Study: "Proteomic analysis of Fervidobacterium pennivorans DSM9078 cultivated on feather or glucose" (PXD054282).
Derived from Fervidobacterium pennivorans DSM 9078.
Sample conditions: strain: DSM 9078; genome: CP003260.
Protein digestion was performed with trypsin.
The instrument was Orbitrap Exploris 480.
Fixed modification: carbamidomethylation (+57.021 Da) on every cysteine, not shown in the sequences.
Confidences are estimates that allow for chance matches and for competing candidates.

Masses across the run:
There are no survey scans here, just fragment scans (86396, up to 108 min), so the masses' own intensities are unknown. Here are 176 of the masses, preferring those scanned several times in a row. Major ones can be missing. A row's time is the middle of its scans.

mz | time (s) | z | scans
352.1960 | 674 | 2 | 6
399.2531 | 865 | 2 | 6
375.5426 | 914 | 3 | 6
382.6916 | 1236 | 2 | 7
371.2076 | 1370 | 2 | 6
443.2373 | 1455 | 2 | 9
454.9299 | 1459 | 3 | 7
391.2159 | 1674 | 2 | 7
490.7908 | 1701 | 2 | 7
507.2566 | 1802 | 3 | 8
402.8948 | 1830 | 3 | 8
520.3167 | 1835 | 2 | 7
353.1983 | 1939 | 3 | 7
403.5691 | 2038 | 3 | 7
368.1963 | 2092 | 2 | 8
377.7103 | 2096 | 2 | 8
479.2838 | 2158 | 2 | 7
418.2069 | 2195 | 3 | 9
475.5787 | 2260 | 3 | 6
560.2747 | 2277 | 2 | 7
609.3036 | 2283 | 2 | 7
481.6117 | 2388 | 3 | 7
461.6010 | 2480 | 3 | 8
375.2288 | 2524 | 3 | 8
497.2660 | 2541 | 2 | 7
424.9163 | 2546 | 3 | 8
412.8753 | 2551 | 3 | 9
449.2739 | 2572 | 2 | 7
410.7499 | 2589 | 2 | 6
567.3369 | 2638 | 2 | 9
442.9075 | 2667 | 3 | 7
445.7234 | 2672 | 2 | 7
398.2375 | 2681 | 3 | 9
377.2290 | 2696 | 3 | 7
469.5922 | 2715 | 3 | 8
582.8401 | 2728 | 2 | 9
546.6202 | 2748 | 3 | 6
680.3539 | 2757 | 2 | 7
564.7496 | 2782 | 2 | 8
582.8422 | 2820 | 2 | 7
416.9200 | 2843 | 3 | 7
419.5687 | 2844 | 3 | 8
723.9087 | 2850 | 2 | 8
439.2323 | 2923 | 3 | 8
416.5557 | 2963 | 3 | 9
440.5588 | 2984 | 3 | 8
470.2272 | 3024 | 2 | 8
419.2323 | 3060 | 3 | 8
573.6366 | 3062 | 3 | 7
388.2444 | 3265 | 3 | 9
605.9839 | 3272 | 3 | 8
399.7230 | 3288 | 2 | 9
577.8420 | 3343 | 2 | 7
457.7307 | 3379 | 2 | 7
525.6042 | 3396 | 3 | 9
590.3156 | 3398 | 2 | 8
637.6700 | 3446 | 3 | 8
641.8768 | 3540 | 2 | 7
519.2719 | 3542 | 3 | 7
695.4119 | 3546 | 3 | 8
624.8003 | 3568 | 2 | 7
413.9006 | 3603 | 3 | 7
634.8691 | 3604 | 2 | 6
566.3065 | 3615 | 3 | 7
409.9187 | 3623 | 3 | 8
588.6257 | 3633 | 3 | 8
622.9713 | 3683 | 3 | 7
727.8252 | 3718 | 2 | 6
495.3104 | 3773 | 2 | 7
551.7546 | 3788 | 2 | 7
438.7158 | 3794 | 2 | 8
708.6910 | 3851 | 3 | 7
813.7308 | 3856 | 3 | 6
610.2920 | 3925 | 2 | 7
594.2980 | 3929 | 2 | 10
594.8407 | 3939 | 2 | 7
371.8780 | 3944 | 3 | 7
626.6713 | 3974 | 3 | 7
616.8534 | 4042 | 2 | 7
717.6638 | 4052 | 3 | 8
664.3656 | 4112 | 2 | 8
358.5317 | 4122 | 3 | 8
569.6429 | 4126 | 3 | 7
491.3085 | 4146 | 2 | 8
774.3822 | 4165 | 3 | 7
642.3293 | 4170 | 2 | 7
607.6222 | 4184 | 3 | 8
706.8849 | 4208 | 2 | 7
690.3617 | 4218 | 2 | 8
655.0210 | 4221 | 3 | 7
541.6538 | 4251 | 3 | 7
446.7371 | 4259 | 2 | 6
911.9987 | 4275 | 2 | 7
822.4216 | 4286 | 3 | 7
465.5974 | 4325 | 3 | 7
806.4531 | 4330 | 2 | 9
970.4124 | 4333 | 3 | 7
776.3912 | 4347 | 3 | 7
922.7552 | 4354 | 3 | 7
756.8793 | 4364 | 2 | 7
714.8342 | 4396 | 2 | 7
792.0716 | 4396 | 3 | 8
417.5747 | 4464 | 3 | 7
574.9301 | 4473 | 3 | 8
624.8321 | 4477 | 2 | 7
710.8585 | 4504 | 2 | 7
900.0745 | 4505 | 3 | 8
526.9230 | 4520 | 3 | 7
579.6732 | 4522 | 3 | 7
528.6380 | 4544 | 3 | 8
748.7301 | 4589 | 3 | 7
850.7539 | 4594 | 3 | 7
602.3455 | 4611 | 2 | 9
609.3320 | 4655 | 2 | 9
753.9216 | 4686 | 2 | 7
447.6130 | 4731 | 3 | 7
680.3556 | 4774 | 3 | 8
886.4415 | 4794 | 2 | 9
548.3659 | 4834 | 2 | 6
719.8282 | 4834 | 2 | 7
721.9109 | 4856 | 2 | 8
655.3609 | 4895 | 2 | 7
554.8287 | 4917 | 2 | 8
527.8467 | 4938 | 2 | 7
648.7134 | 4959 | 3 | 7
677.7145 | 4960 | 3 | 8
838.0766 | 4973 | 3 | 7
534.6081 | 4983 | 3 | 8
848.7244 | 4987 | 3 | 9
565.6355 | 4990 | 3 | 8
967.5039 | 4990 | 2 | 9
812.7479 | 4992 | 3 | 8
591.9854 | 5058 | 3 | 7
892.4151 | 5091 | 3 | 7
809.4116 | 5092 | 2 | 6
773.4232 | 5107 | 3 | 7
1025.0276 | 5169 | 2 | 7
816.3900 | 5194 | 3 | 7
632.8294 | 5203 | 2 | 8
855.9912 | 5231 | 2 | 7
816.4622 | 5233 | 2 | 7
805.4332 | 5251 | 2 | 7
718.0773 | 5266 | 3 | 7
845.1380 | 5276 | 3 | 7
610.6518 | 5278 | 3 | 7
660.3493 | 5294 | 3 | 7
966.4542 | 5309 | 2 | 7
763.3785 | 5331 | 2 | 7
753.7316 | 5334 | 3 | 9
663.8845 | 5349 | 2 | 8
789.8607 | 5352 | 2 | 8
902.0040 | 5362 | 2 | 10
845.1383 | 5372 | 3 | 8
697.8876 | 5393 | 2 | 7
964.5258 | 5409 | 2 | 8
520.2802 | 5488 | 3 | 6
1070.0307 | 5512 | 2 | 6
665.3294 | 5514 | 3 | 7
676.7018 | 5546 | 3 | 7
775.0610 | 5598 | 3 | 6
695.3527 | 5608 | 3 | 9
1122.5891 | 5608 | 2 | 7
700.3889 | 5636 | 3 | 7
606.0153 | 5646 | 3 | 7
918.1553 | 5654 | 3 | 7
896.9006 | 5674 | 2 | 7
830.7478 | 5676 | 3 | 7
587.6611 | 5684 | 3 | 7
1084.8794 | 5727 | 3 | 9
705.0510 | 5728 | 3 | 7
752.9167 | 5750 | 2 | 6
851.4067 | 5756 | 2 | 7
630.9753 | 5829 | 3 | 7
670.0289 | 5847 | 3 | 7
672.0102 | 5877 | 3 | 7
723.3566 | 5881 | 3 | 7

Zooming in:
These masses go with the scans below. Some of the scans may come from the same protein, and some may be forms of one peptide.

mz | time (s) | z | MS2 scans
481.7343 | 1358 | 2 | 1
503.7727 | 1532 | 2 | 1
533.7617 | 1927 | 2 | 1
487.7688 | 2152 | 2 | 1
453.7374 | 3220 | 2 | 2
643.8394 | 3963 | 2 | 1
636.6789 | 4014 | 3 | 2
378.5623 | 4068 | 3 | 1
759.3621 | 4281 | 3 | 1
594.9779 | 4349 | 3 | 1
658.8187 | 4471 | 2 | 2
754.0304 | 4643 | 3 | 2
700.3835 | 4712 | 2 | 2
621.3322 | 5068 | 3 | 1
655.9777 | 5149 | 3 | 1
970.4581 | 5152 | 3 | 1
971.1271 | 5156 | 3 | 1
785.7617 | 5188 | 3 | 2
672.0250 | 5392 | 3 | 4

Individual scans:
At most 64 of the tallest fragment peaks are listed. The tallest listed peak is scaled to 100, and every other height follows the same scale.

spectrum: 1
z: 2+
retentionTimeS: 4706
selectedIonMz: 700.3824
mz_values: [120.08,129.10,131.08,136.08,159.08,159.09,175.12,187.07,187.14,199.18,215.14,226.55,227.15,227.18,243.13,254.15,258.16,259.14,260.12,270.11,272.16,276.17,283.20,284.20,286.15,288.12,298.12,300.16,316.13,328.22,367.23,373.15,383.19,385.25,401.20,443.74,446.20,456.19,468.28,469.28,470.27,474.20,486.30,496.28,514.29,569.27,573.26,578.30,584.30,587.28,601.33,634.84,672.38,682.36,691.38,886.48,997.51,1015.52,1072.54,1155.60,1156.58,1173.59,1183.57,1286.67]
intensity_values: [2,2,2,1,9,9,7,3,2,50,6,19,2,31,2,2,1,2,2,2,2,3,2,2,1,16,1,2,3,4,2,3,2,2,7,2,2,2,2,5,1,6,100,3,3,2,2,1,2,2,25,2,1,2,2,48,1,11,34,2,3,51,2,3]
Fragment annotation:
ion	m/z
y1	175.12
y2	276.17
y4	486.30
y5	601.33
y7	886.48
y7++	443.74
y8	1015.52
y9	1072.54
y10	1173.59
y11	1286.67
b2	227.18
b3	328.22
b4	385.25
b5	514.29
y2-NH3	259.14
y4-NH3	469.28
y5-NH3	584.30
y8-H2O	997.51
y10-H2O++	578.30
y11-H2O++	634.84
b4-H2O	367.23
b5-H2O	496.28
b6-H2O	682.36
a2	199.18
parent-H2O++	691.38
internal-TG-CO	131.08
internal-TG	159.08
internal-GE	187.07
internal-LT-CO	187.14
internal-LT	215.14
internal-LTG-H2O	254.15
internal-WV-CO	258.16
internal-TGE-H2O	270.11
internal-LTG	272.16
internal-WV	286.15
internal-TGE	288.12
internal-EW-H2O	298.12
internal-EW	316.13
internal-GEW	373.15
internal-LTGE	401.20
internal-TGEW	474.20
immonium W	159.09
Top hit: LLTGEWVDPITR, 0.99
Protein: GGDEF domain-containing protein (Ferpe_0755, H9UBI0)

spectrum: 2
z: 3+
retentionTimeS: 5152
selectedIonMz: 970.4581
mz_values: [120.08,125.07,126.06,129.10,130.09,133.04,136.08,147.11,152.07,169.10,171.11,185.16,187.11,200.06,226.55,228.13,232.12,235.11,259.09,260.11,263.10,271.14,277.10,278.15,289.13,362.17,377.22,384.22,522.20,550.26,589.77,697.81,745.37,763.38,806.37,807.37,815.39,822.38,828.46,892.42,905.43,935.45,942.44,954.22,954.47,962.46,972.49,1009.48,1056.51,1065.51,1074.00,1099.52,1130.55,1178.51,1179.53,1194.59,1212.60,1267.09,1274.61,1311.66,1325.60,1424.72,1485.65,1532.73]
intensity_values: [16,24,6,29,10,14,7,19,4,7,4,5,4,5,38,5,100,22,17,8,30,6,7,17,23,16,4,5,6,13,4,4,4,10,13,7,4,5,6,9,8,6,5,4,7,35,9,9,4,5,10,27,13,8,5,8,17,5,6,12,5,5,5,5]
Fragment annotation:
ion	m/z
y1	147.11
y2	278.15
y3	377.22
y7	806.37
y8	905.43
y9	962.46
y10	1099.52
y10++	550.26
y11	1212.60
y12	1311.66
y18++	1009.48
y19++	1074.00
y20++	1130.55
y21++	1194.59
y22++	1274.61
b2	263.10
b3	362.17
b4	522.20
b6	763.38
b7	892.42
b10	1178.51
b10++	589.77
b11	1325.60
b22++	1267.09
y1-H2O	129.10
y1-NH3	130.09
b6-H2O	745.37
a2	235.11
internal-VC	260.11
internal-CK	289.13
immonium F	120.08
immonium C(cam)	133.04
Top hit: DFVCKLEGNDFCIVLHGVGENEVMK, 0.99
Protein: GGDEF domain-containing protein (Ferpe_0755, H9UBI0)

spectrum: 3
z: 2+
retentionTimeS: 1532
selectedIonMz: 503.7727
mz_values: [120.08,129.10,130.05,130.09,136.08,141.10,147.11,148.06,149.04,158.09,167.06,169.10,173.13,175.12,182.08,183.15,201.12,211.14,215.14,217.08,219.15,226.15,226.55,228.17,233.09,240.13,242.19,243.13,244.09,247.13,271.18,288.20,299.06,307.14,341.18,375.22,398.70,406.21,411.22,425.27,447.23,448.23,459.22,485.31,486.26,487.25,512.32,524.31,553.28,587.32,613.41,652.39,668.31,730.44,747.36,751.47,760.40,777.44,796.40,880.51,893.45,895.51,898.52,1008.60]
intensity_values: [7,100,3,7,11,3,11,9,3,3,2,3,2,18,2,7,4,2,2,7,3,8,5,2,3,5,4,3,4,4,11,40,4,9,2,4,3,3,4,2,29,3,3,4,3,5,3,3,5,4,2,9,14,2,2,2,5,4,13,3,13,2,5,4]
Fragment annotation:
ion	m/z
y1	147.11
y2	307.14
y3	406.21
y4	553.28
y5	668.31
y6	796.40
y6++	398.70
y7	893.45
y7++	447.23
b2	211.14
y1-H2O	129.10
y1-NH3	130.09
a2	183.15
internal-PKD	341.18
internal-PKDFV	587.32
immonium F	120.08
Top hit: IPKDFVCK, 0.99
Protein: GGDEF domain-containing protein (Ferpe_0755, H9UBI0)

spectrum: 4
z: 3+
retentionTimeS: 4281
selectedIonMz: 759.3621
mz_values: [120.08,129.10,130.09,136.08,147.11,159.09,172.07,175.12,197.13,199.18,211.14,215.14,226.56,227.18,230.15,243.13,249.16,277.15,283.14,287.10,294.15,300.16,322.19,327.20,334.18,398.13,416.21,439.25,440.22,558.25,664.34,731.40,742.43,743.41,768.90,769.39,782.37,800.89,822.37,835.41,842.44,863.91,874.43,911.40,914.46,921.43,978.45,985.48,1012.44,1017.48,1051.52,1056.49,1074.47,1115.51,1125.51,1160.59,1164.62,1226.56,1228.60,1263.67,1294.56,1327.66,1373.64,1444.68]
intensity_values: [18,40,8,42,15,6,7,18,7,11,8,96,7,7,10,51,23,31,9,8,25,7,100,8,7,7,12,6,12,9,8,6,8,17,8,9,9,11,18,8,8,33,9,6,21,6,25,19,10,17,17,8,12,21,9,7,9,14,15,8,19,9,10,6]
Fragment annotation:
ion	m/z
y1	147.11
y2	294.15
y7	822.37
y8	921.43
y9	978.45
y10	1115.51
y11	1228.60
y12	1327.66
y12++	664.34
y14++	800.89
y15++	874.43
y18++	1017.48
b2	243.13
b3	300.16
y1-H2O	129.10
y1-NH3	130.09
y2-CH4SO	230.15
y9-CH4SO	914.46
y10-CH4SO	1051.52
y12-CH4SO	1263.67
y14-CH4SO++	768.90
y18-CH4SO++	985.48
b19-H2O++	1056.49
a2	215.14
internal-GND	287.10
immonium F	120.08
y14-CH4SO++ isotope	769.39
Top hit: LEGNDFCIVLHGVGENEVM[Oxidation]K, 0.99
Protein: GGDEF domain-containing protein (Ferpe_0755, H9UBI0)

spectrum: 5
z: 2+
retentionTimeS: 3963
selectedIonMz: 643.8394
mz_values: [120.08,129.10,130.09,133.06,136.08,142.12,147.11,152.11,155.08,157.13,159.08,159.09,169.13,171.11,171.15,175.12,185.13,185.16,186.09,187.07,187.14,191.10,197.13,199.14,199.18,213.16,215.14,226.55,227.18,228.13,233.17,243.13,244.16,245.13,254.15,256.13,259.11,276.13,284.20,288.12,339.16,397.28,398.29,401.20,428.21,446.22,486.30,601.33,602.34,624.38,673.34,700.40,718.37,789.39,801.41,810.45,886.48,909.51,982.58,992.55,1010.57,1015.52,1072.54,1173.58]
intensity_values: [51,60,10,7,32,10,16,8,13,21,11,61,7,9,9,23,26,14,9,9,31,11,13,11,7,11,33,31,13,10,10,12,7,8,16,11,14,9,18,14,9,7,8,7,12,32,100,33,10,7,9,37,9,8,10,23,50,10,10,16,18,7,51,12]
Relative to scan 1, the neutral mass is about 113.09 Da lighter. Shared peaks include scan 1's y1, y4, y5, y7, y8, y9 and y10. Moved by the same mass: scan 1's b3 to 215.14 (b2 here), b5 to 401.20 (b4 here).
Fragment annotation:
ion	m/z
y1	175.12
y4	486.30
y5	601.33
y6	700.40
y7	886.48
y8	1015.52
y9	1072.54
y10	1173.58
b2	215.14
b4	401.20
b2-H2O	197.13
b3-H2O	254.15
a2	187.14
a3	244.16
internal-TG	159.08
internal-GE	187.07
immonium W	159.09
Top hit: LTGEWVDPITR, 0.99
Protein: GGDEF domain-containing protein (Ferpe_0755, H9UBI0)

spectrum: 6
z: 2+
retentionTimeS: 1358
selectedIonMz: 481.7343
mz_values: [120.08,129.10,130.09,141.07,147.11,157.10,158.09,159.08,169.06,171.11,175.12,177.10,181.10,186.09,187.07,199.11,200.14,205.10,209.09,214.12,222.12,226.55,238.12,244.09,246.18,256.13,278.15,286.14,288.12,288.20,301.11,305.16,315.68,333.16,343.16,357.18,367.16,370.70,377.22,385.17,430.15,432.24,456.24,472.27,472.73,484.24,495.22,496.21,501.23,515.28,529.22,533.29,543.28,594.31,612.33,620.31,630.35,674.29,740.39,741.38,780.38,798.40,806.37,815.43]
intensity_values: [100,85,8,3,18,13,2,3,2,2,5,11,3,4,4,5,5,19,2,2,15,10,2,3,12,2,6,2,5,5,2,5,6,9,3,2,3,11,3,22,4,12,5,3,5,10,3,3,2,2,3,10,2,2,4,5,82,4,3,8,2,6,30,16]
Compared with scan 2, this peptide measures about 1946.90 Da lighter. Recurring here: scan 2's y1, y2, y3 and y7.
Fragment annotation:
ion	m/z
y1	147.11
y2	278.15
y3	377.22
y5	620.31
y7	806.37
b2	157.10
b3	214.12
b4	343.16
y1-NH3	130.09
a2	129.10
parent-H2O++	472.73
internal-VGE	286.14
internal-GEN	301.11
internal-GENE	430.15
Top hit: GVGENEVMK, 0.99
Protein: GGDEF domain-containing protein (Ferpe_0755, H9UBI0)

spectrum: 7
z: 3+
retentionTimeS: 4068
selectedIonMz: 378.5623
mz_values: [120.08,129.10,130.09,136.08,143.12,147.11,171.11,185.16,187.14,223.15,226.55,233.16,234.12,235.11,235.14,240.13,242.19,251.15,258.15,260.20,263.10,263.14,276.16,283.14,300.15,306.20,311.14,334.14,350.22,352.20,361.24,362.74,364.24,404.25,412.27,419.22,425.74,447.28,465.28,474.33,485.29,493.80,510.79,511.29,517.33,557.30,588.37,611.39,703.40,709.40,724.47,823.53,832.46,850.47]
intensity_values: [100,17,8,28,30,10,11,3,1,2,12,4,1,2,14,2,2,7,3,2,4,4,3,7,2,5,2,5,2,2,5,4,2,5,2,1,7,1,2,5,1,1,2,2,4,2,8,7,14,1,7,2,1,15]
Fragment annotation:
ion	m/z
y1	147.11
y2	260.20
y3	361.24
y4	474.33
y5	611.39
y5++	306.20
y6	724.47
y6++	362.74
y7	823.53
y7++	412.27
y8++	493.80
b2	311.14
y1-H2O	129.10
y1-NH3	130.09
y2-H2O	242.19
b8-H2O++	485.29
a2	283.14
internal-LH-CO	223.15
internal-YV-CO	235.14
internal-LH	251.15
internal-YV	263.14
internal-VLH	350.22
internal-HIT	352.20
internal-LHI	364.24
internal-LHIT	465.28
immonium F	120.08
immonium Y	136.08
Top hit: FYVLHITLK, 0.99
Protein: GGDEF domain-containing protein (Ferpe_0755, H9UBI0)
Probably co-isolated: IGLFDALKEK (3+, m/z 378.56): b2 171.11, y2 276.16, y3 404.25, y4 517.33, y5 588.37, y6 703.40, y7 850.47

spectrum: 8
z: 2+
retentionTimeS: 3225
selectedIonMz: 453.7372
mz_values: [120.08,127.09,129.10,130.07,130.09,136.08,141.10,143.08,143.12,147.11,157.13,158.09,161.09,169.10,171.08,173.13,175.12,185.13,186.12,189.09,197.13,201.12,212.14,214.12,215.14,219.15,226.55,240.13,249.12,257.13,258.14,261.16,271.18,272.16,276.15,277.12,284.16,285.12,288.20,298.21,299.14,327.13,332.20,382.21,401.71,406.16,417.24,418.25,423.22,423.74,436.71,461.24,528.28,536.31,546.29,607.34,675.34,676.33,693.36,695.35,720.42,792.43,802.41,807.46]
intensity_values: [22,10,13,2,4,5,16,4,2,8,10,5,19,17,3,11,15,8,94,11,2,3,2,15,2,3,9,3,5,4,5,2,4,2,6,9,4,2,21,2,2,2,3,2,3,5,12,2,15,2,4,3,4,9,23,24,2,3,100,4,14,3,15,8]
Fragment annotation:
ion	m/z
y1	175.12
y2	288.20
y3	417.24
y4	546.29
y5	693.36
y6	792.43
b2	214.12
y1-NH3	158.09
y2-NH3	271.18
y4-H2O	528.28
y5-H2O	675.34
y5-NH3	676.33
a2	186.12
internal-FE-CO	249.12
internal-FE	277.12
internal-FEE	406.16
immonium F	120.08
Top hit: NVFEELR, 0.99
Protein: GGDEF domain-containing protein (Ferpe_0755, H9UBI0)

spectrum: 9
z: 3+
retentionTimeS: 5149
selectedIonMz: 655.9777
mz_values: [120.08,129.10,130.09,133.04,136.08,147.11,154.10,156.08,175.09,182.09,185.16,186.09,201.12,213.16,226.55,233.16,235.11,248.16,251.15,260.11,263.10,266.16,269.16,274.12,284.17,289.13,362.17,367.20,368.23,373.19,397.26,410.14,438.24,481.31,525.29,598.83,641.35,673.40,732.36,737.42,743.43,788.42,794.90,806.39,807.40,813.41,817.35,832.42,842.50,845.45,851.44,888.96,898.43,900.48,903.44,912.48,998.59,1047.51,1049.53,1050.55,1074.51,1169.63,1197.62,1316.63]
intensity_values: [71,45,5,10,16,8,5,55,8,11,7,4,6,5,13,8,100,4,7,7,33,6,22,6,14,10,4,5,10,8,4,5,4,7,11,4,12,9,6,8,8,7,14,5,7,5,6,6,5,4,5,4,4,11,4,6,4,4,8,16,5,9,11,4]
Compared with scan 2, this peptide measures about 943.44 Da lighter. Shared peaks include scan 2's b2 and b3. Shifted by that mass: scan 2's y10 to 156.08 (y1 here), y11 to 269.16 (y2 here).
Fragment annotation:
ion	m/z
y1	156.08
y2	269.16
y3	368.23
y4	481.31
y5	641.35
y6	788.42
y7	903.44
y9	1074.51
y11	1316.63
b2	263.10
b3	362.17
y2-H2O	251.15
b6-H2O++	373.19
a2	235.11
internal-IV-CO	185.16
internal-IV	213.16
internal-VC	260.11
internal-CI	274.12
internal-CK	289.13
immonium F	120.08
immonium C(cam)	133.04
Top hit: DFVCKLEGNDFCIVLH, 0.99
Protein: GGDEF domain-containing protein (Ferpe_0755, H9UBI0)

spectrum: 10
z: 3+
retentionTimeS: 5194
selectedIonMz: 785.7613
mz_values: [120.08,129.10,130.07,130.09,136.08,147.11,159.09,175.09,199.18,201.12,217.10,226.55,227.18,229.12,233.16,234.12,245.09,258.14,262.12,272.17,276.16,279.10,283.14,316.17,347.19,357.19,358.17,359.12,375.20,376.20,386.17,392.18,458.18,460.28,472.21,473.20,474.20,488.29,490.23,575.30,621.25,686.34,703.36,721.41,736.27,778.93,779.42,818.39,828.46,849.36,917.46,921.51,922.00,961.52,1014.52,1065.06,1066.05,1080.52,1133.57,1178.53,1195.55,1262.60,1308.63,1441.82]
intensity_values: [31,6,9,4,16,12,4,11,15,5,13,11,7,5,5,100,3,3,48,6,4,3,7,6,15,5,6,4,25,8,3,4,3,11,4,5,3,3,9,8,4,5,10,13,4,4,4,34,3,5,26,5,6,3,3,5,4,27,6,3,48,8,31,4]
Against scan 1, the neutral mass is about 955.51 Da heavier. Recurring here: scan 1's b2. Moved by the same mass, divided by the ion's charge: that scan's y4 to 1441.82 (y12 here), y7++ to 921.51 (y15++ here).
Fragment annotation:
ion	m/z
y1	147.11
y12	1441.82
y12++	721.41
y13++	778.93
y14++	828.46
y15++	921.51
y17++	1014.52
y18++	1065.06
b2	227.18
y1-H2O	129.10
y1-NH3	130.09
a2	199.18
immonium F	120.08
immonium W	159.09
y13++ isotope	779.42
Top hit: LLTGEWVDPITRLPNQEFVK, 0.90
Protein: GGDEF domain-containing protein (Ferpe_0755, H9UBI0)

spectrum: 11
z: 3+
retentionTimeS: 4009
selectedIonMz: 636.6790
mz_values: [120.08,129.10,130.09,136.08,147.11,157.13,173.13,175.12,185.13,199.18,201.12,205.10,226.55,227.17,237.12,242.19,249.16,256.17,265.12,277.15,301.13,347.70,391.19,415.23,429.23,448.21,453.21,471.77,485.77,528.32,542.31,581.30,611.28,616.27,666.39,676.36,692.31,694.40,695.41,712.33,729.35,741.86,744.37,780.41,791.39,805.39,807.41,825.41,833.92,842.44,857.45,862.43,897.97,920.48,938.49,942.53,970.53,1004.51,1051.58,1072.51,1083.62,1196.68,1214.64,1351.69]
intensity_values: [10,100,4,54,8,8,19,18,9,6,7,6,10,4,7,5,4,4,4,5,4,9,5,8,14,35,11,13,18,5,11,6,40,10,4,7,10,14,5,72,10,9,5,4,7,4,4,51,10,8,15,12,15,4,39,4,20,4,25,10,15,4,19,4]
Fragment annotation:
ion	m/z
y1	175.12
y3	391.19
y4	448.21
y5	611.28
y6	712.33
y7	825.41
y8	938.49
y9	1051.58
y10	1214.64
y11	1351.69
y11++	676.36
y14++	833.92
y15++	897.97
b2	242.19
b6++	347.70
b7	857.45
b7++	429.23
b8	970.53
b8++	485.77
b9	1083.62
b9++	542.31
y7-H2O	807.41
y8-H2O	920.48
a8	942.53
internal-SL-CO	173.13
internal-LL-CO	199.18
internal-SL	201.12
internal-LL	227.17
internal-TY-CO	237.12
internal-YL-CO	249.16
internal-TY	265.12
internal-YL	277.15
internal-HY	301.13
internal-DSLH	453.21
immonium Y	136.08
Top hit: IKDSLHYLLLTYGSER, 0.99
Protein: GGDEF domain-containing protein (Ferpe_0755, H9UBI0)

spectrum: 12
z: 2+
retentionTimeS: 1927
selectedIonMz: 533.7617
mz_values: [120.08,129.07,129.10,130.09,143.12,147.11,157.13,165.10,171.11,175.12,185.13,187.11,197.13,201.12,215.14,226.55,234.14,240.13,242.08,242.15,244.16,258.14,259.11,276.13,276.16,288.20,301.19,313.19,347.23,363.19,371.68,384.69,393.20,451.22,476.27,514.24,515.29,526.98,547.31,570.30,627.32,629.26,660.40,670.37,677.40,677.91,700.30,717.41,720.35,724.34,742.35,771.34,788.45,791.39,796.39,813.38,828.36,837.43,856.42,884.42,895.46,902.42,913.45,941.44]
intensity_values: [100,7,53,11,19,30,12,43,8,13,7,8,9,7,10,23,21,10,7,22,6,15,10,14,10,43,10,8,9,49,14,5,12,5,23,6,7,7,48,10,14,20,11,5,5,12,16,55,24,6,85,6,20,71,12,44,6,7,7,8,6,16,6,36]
Fragment annotation:
ion	m/z
y1	175.12
y2	288.20
y6	720.35
y7	791.39
b2	276.13
y8-NH3	902.42
y8-H2O++	451.22
b2-NH3	259.11
immonium F	120.08
Top hit: FQASTEDLR, 0.98
Protein: GGDEF domain-containing protein (Ferpe_0755, H9UBI0)
Probably co-isolated: INRAGDDAAGLAISEK (3+, m/z 534.28): y1 147.11, y3 363.19, y4 476.27, y5 547.31, b6 627.32, y6 660.40, y7 717.41, b7 742.35, y8 788.45, b8 813.38, b9 884.42, b10 941.44

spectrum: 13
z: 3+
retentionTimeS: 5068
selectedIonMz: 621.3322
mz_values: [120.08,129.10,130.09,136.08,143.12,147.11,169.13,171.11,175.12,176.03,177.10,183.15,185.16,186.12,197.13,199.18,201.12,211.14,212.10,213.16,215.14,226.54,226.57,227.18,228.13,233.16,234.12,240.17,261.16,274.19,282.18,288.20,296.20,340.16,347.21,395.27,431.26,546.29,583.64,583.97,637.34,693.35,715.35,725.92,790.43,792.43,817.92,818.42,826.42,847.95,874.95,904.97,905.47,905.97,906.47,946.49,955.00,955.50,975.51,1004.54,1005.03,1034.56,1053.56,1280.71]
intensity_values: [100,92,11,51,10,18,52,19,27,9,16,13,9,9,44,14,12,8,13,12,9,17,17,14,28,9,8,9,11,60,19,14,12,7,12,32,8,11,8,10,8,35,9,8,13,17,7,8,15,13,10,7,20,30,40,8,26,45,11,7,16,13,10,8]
Against scan 8, the neutral mass is about 955.51 Da heavier. The peaks in common include that scan's y1, y2, y4, y5 and y6.
Fragment annotation:
ion	m/z
y1	175.12
y2	288.20
y4	546.29
y5	693.35
y6	792.43
y7	906.47
y8	1034.56
y10	1280.71
y13++	826.42
y14++	874.95
y14+++	583.64
b2	211.14
y13-NH3++	817.92
a2	183.15
internal-PNQ	340.16
internal-PNQEFV	715.35
immonium F	120.08
y13-NH3++ isotope	818.42
Top hit: LPNQEFVKNVFEELR, 0.99
Protein: GGDEF domain-containing protein (Ferpe_0755, H9UBI0)

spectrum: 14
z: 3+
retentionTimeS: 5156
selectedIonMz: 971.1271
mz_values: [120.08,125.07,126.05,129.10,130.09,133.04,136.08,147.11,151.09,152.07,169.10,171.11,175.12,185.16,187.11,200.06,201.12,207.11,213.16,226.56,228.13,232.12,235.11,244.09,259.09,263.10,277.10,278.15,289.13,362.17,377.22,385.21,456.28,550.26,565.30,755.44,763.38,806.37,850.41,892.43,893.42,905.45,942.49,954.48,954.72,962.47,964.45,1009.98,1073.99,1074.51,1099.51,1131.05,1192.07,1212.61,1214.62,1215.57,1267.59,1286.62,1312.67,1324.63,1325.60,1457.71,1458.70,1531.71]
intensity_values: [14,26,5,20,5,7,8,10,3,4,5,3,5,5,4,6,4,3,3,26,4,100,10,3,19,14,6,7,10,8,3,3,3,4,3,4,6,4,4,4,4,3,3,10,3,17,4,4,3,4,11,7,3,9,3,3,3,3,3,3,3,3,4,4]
Fragment annotation:
ion	m/z
y1	147.11
y2	278.15
y3	377.22
y7	806.37
y8	905.45
y9	962.47
y10	1099.51
y10++	550.26
y11	1212.61
y19++	1073.99
b2	263.10
b3	362.17
b6	763.38
b7	892.43
b11	1325.60
y1-H2O	129.10
y1-NH3	130.09
a2	235.11
parent-H2O+++	964.45
immonium F	120.08
immonium C(cam)	133.04
Top hit: DFVCKLEGNDFCIVLHGVGENEVMK picked at isotope +2, 0.98
Protein: GGDEF domain-containing protein (Ferpe_0755, H9UBI0)

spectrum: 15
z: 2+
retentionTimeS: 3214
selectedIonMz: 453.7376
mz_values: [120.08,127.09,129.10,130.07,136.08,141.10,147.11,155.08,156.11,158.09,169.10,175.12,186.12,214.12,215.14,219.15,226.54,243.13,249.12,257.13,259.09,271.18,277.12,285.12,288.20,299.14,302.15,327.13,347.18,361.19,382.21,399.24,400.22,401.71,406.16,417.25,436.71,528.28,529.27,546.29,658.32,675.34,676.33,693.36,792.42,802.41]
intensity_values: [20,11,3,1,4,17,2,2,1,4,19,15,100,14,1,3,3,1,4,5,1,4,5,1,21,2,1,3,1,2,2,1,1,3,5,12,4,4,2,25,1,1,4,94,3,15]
The same precursor as scan 8 and at about the same time. Recurring here: that scan's b2, y1, y2, y3, y4, y5 and y6.
Fragment annotation:
ion	m/z
y1	175.12
y2	288.20
y3	417.25
y4	546.29
y5	693.36
y5++	347.18
y6	792.42
b2	214.12
b3	361.19
y1-NH3	158.09
y2-NH3	271.18
y3-H2O	399.24
y3-NH3	400.22
y4-H2O	528.28
y5-H2O	675.34
y5-NH3	676.33
a2	186.12
internal-FE-CO	249.12
internal-EE	259.09
internal-FE	277.12
internal-FEE	406.16
immonium F	120.08
Top hit: NVFEELR, 0.99
Protein: GGDEF domain-containing protein (Ferpe_0755, H9UBI0)

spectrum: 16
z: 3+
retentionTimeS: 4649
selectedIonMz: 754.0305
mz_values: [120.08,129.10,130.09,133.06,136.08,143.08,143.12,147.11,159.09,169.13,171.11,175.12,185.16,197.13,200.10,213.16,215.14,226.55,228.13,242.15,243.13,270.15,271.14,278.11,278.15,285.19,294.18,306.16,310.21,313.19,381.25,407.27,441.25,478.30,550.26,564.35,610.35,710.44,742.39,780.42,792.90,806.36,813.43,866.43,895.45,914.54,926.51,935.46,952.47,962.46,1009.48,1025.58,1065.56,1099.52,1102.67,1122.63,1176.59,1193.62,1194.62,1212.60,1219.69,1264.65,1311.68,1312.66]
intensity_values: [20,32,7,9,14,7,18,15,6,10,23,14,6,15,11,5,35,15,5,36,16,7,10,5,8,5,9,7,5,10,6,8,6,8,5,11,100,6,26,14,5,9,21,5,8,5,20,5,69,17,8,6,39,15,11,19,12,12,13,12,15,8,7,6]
Relative to scan 4, this peptide measures about 15.99 Da lighter. Recurring here: scan 4's b2 and y1. Shifted by that mass: scan 4's y2 to 278.15, y7 to 806.36, y9 to 962.46, y10 to 1099.52, y11 to 1212.60.
Fragment annotation:
ion	m/z
y1	147.11
y2	278.15
y7	806.36
y9	962.46
y10	1099.52
y10++	550.26
y11	1212.60
y12	1311.68
y14++	792.90
y15++	866.43
y18++	1009.48
b2	243.13
y1-H2O	129.10
y1-NH3	130.09
a2	215.14
immonium F	120.08
Top hit: LEGNDFCIVLHGVGENEVMK, 0.99
Protein: GGDEF domain-containing protein (Ferpe_0755, H9UBI0)

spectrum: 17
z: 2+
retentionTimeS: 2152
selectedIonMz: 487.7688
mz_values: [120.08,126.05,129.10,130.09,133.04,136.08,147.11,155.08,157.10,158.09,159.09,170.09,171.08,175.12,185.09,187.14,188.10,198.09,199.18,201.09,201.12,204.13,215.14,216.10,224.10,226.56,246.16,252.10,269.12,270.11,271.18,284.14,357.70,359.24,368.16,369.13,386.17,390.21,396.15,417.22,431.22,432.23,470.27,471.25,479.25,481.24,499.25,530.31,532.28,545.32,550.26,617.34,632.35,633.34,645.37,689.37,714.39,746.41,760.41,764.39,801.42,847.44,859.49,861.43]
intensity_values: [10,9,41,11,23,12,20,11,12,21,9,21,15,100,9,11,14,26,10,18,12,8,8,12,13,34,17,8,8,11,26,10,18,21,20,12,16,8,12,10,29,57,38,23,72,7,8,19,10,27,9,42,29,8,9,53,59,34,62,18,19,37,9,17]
Fragment annotation:
ion	m/z
y1	147.11
y6	764.39
y7	861.43
y7++	431.22
y1-H2O	129.10
y1-NH3	130.09
y5-H2O	632.35
parent-NH3++	479.25
immonium F	120.08
Top hit: LPNQEFVK, 0.90
Protein: GGDEF domain-containing protein (Ferpe_0755, H9UBI0)

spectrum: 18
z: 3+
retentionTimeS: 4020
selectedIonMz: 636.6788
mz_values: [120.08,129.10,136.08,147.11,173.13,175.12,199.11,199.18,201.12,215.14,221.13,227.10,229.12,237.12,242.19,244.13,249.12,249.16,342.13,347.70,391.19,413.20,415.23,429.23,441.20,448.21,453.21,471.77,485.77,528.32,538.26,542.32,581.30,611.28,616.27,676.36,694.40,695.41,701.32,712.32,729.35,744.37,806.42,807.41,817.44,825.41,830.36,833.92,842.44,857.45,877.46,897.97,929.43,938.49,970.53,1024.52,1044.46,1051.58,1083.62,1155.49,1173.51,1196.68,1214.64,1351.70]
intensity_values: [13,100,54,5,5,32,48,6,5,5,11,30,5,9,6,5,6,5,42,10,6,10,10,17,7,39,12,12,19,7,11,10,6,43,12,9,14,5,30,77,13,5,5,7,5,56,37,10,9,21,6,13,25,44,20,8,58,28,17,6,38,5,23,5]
Same precursor as scan 11 and at about the same time. The peaks in common include scan 11's y7, y8, y9, y10, y11, y11++, y14++ and y15++.
Fragment annotation:
ion	m/z
y1	175.12
y3	391.19
y4	448.21
y5	611.28
y6	712.32
y7	825.41
y8	938.49
y9	1051.58
y10	1214.64
y11	1351.70
y11++	676.36
y14++	833.92
y15++	897.97
b2	242.19
b6++	347.70
b7	857.45
b7++	429.23
b8	970.53
b8++	485.77
b9	1083.62
b9++	542.32
y7-H2O	807.41
internal-SL-CO	173.13
internal-SL	201.12
internal-LT	215.14
internal-KD	244.13
internal-DSLH	453.21
immonium Y	136.08
Top hit: IKDSLHYLLLTYGSER, 0.99
Protein: GGDEF domain-containing protein (Ferpe_0755, H9UBI0)

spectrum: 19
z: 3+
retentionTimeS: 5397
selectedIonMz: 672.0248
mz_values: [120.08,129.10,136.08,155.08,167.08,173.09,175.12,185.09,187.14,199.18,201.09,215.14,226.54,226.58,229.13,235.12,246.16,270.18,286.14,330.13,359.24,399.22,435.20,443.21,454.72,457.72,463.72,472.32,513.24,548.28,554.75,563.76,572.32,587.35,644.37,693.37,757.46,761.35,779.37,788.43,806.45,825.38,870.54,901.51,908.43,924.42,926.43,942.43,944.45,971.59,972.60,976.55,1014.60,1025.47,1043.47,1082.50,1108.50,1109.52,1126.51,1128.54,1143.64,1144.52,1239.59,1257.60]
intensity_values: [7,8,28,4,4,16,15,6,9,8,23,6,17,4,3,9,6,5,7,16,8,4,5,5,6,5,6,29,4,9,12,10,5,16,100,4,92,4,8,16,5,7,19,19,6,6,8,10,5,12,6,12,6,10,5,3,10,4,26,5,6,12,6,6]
Fragment annotation: no ion series assigned
Top hit: unassigned

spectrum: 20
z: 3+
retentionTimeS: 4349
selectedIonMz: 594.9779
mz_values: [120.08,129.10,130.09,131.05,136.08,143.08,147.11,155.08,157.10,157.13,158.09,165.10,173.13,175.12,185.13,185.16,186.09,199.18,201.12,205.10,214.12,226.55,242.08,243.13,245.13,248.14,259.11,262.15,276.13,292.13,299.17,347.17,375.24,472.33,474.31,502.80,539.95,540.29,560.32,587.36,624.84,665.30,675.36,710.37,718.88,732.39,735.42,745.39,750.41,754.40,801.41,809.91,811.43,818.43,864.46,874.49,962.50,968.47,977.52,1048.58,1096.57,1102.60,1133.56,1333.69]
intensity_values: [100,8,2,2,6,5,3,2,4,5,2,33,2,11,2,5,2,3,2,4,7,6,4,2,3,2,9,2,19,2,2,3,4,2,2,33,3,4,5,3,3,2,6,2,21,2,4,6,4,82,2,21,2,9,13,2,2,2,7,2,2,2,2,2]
Fragment annotation:
ion	m/z
y1	175.12
y2	262.15
y3	375.24
y4	474.31
y6	735.42
y8++	502.80
y9++	560.32
y10++	624.84
y11++	675.36
y12++	718.88
y13++	754.40
y14++	818.43
b2	276.13
b3	347.17
y1-NH3	158.09
y2-NH3	245.13
y7-NH3	874.49
y9-NH3	1102.60
y12-NH3++	710.37
y13-H2O++	745.39
y14-NH3++	809.91
b2-NH3	259.11
a2	248.14
internal-LS-CO	173.13
internal-LS	201.12
immonium F	120.08
Top hit: FQASTEDLRNFVLSR, 0.99
Protein: GGDEF domain-containing protein (Ferpe_0755, H9UBI0)

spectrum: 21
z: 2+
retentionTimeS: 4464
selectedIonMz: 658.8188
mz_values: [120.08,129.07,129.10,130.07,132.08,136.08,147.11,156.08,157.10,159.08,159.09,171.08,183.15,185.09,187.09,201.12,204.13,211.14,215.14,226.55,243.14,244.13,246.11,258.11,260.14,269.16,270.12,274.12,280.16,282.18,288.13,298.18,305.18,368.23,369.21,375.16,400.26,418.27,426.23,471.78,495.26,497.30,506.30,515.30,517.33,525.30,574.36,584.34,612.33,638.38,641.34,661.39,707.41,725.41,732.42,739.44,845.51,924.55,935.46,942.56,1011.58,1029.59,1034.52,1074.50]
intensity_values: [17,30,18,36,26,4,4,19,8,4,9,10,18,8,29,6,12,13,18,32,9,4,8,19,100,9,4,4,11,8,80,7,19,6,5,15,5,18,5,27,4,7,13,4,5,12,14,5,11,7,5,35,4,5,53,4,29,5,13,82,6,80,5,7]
Compared with scan 9, this peptide measures about 649.29 Da lighter. Recurring here: scan 9's y1, y2, y3, y5 and y9.
Fragment annotation:
ion	m/z
y1	156.08
y2	269.16
y3	368.23
y5	641.34
y9	1074.50
b2	243.14
a2	215.14
immonium F	120.08
Top hit: LEGNDFCIVLH, 0.65
Protein: GGDEF domain-containing protein (Ferpe_0755, H9UBI0), if the peptide is right

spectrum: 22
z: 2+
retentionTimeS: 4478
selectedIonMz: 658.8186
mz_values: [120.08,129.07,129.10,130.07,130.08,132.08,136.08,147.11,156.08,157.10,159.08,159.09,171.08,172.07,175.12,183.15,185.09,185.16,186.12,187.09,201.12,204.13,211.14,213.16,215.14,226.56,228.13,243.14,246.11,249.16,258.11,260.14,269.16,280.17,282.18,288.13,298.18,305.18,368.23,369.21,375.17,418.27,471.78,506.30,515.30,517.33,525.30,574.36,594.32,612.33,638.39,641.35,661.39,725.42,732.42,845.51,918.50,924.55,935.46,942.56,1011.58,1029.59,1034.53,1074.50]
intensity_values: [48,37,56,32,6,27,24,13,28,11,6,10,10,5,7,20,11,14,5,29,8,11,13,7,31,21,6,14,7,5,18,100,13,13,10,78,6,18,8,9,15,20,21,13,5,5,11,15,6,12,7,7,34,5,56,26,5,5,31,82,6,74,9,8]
Compared with scan 9, this peptide measures about 649.29 Da lighter. The peaks in common include that scan's y1, y2, y3, y5 and y9.
Fragment annotation:
ion	m/z
y1	156.08
y2	269.16
y3	368.23
y5	641.35
y9	1074.50
b2	243.14
a2	215.14
immonium F	120.08
Top hit: LEGNDFCIVLH, 0.75
Protein: GGDEF domain-containing protein (Ferpe_0755, H9UBI0), if the peptide is right

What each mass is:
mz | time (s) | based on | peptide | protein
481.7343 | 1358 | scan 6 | GVGENEVMK | GGDEF domain-containing protein (H9UBI0)
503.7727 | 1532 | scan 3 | IPKDFVCK | GGDEF domain-containing protein (H9UBI0)
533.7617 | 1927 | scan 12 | FQASTEDLR | GGDEF domain-containing protein (H9UBI0)
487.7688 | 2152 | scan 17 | LPNQEFVK | GGDEF domain-containing protein (H9UBI0)
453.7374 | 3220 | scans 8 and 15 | NVFEELR | GGDEF domain-containing protein (H9UBI0)
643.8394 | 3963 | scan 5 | LTGEWVDPITR | GGDEF domain-containing protein (H9UBI0)
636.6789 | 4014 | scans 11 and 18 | IKDSLHYLLLTYGSER | GGDEF domain-containing protein (H9UBI0)
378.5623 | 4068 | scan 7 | FYVLHITLK | GGDEF domain-containing protein (H9UBI0)
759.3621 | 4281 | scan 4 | LEGNDFCIVLHGVGENEVM[Oxidation]K | GGDEF domain-containing protein (H9UBI0)
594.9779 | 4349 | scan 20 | FQASTEDLRNFVLSR | GGDEF domain-containing protein (H9UBI0)
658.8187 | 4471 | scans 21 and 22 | LEGNDFCIVLH (uncertain) | GGDEF domain-containing protein (H9UBI0), if the peptide is right
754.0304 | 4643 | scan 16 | LEGNDFCIVLHGVGENEVMK | GGDEF domain-containing protein (H9UBI0)
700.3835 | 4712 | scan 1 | LLTGEWVDPITR | GGDEF domain-containing protein (H9UBI0)
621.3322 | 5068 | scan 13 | LPNQEFVKNVFEELR | GGDEF domain-containing protein (H9UBI0)
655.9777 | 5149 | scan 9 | DFVCKLEGNDFCIVLH | GGDEF domain-containing protein (H9UBI0)
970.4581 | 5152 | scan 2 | DFVCKLEGNDFCIVLHGVGENEVMK | GGDEF domain-containing protein (H9UBI0)
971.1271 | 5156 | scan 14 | DFVCKLEGNDFCIVLHGVGENEVMK picked at isotope +2 | GGDEF domain-containing protein (H9UBI0)
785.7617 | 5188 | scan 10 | LLTGEWVDPITRLPNQEFVK | GGDEF domain-containing protein (H9UBI0)
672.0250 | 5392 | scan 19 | unlabelled | -

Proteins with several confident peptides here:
- Scans 1, 2, 3, 4, 5, 6, 7, 8, 9, 10, 11, 12, 13, 14, 15, 16, 17, 18 and 20: 15 peptides of GGDEF domain-containing protein (Ferpe_0755, H9UBI0). These scans cover residues 7-33, 39-62, 73-100 and 105-120 of its 143 residues. Scans 21 and 22 may belong here too.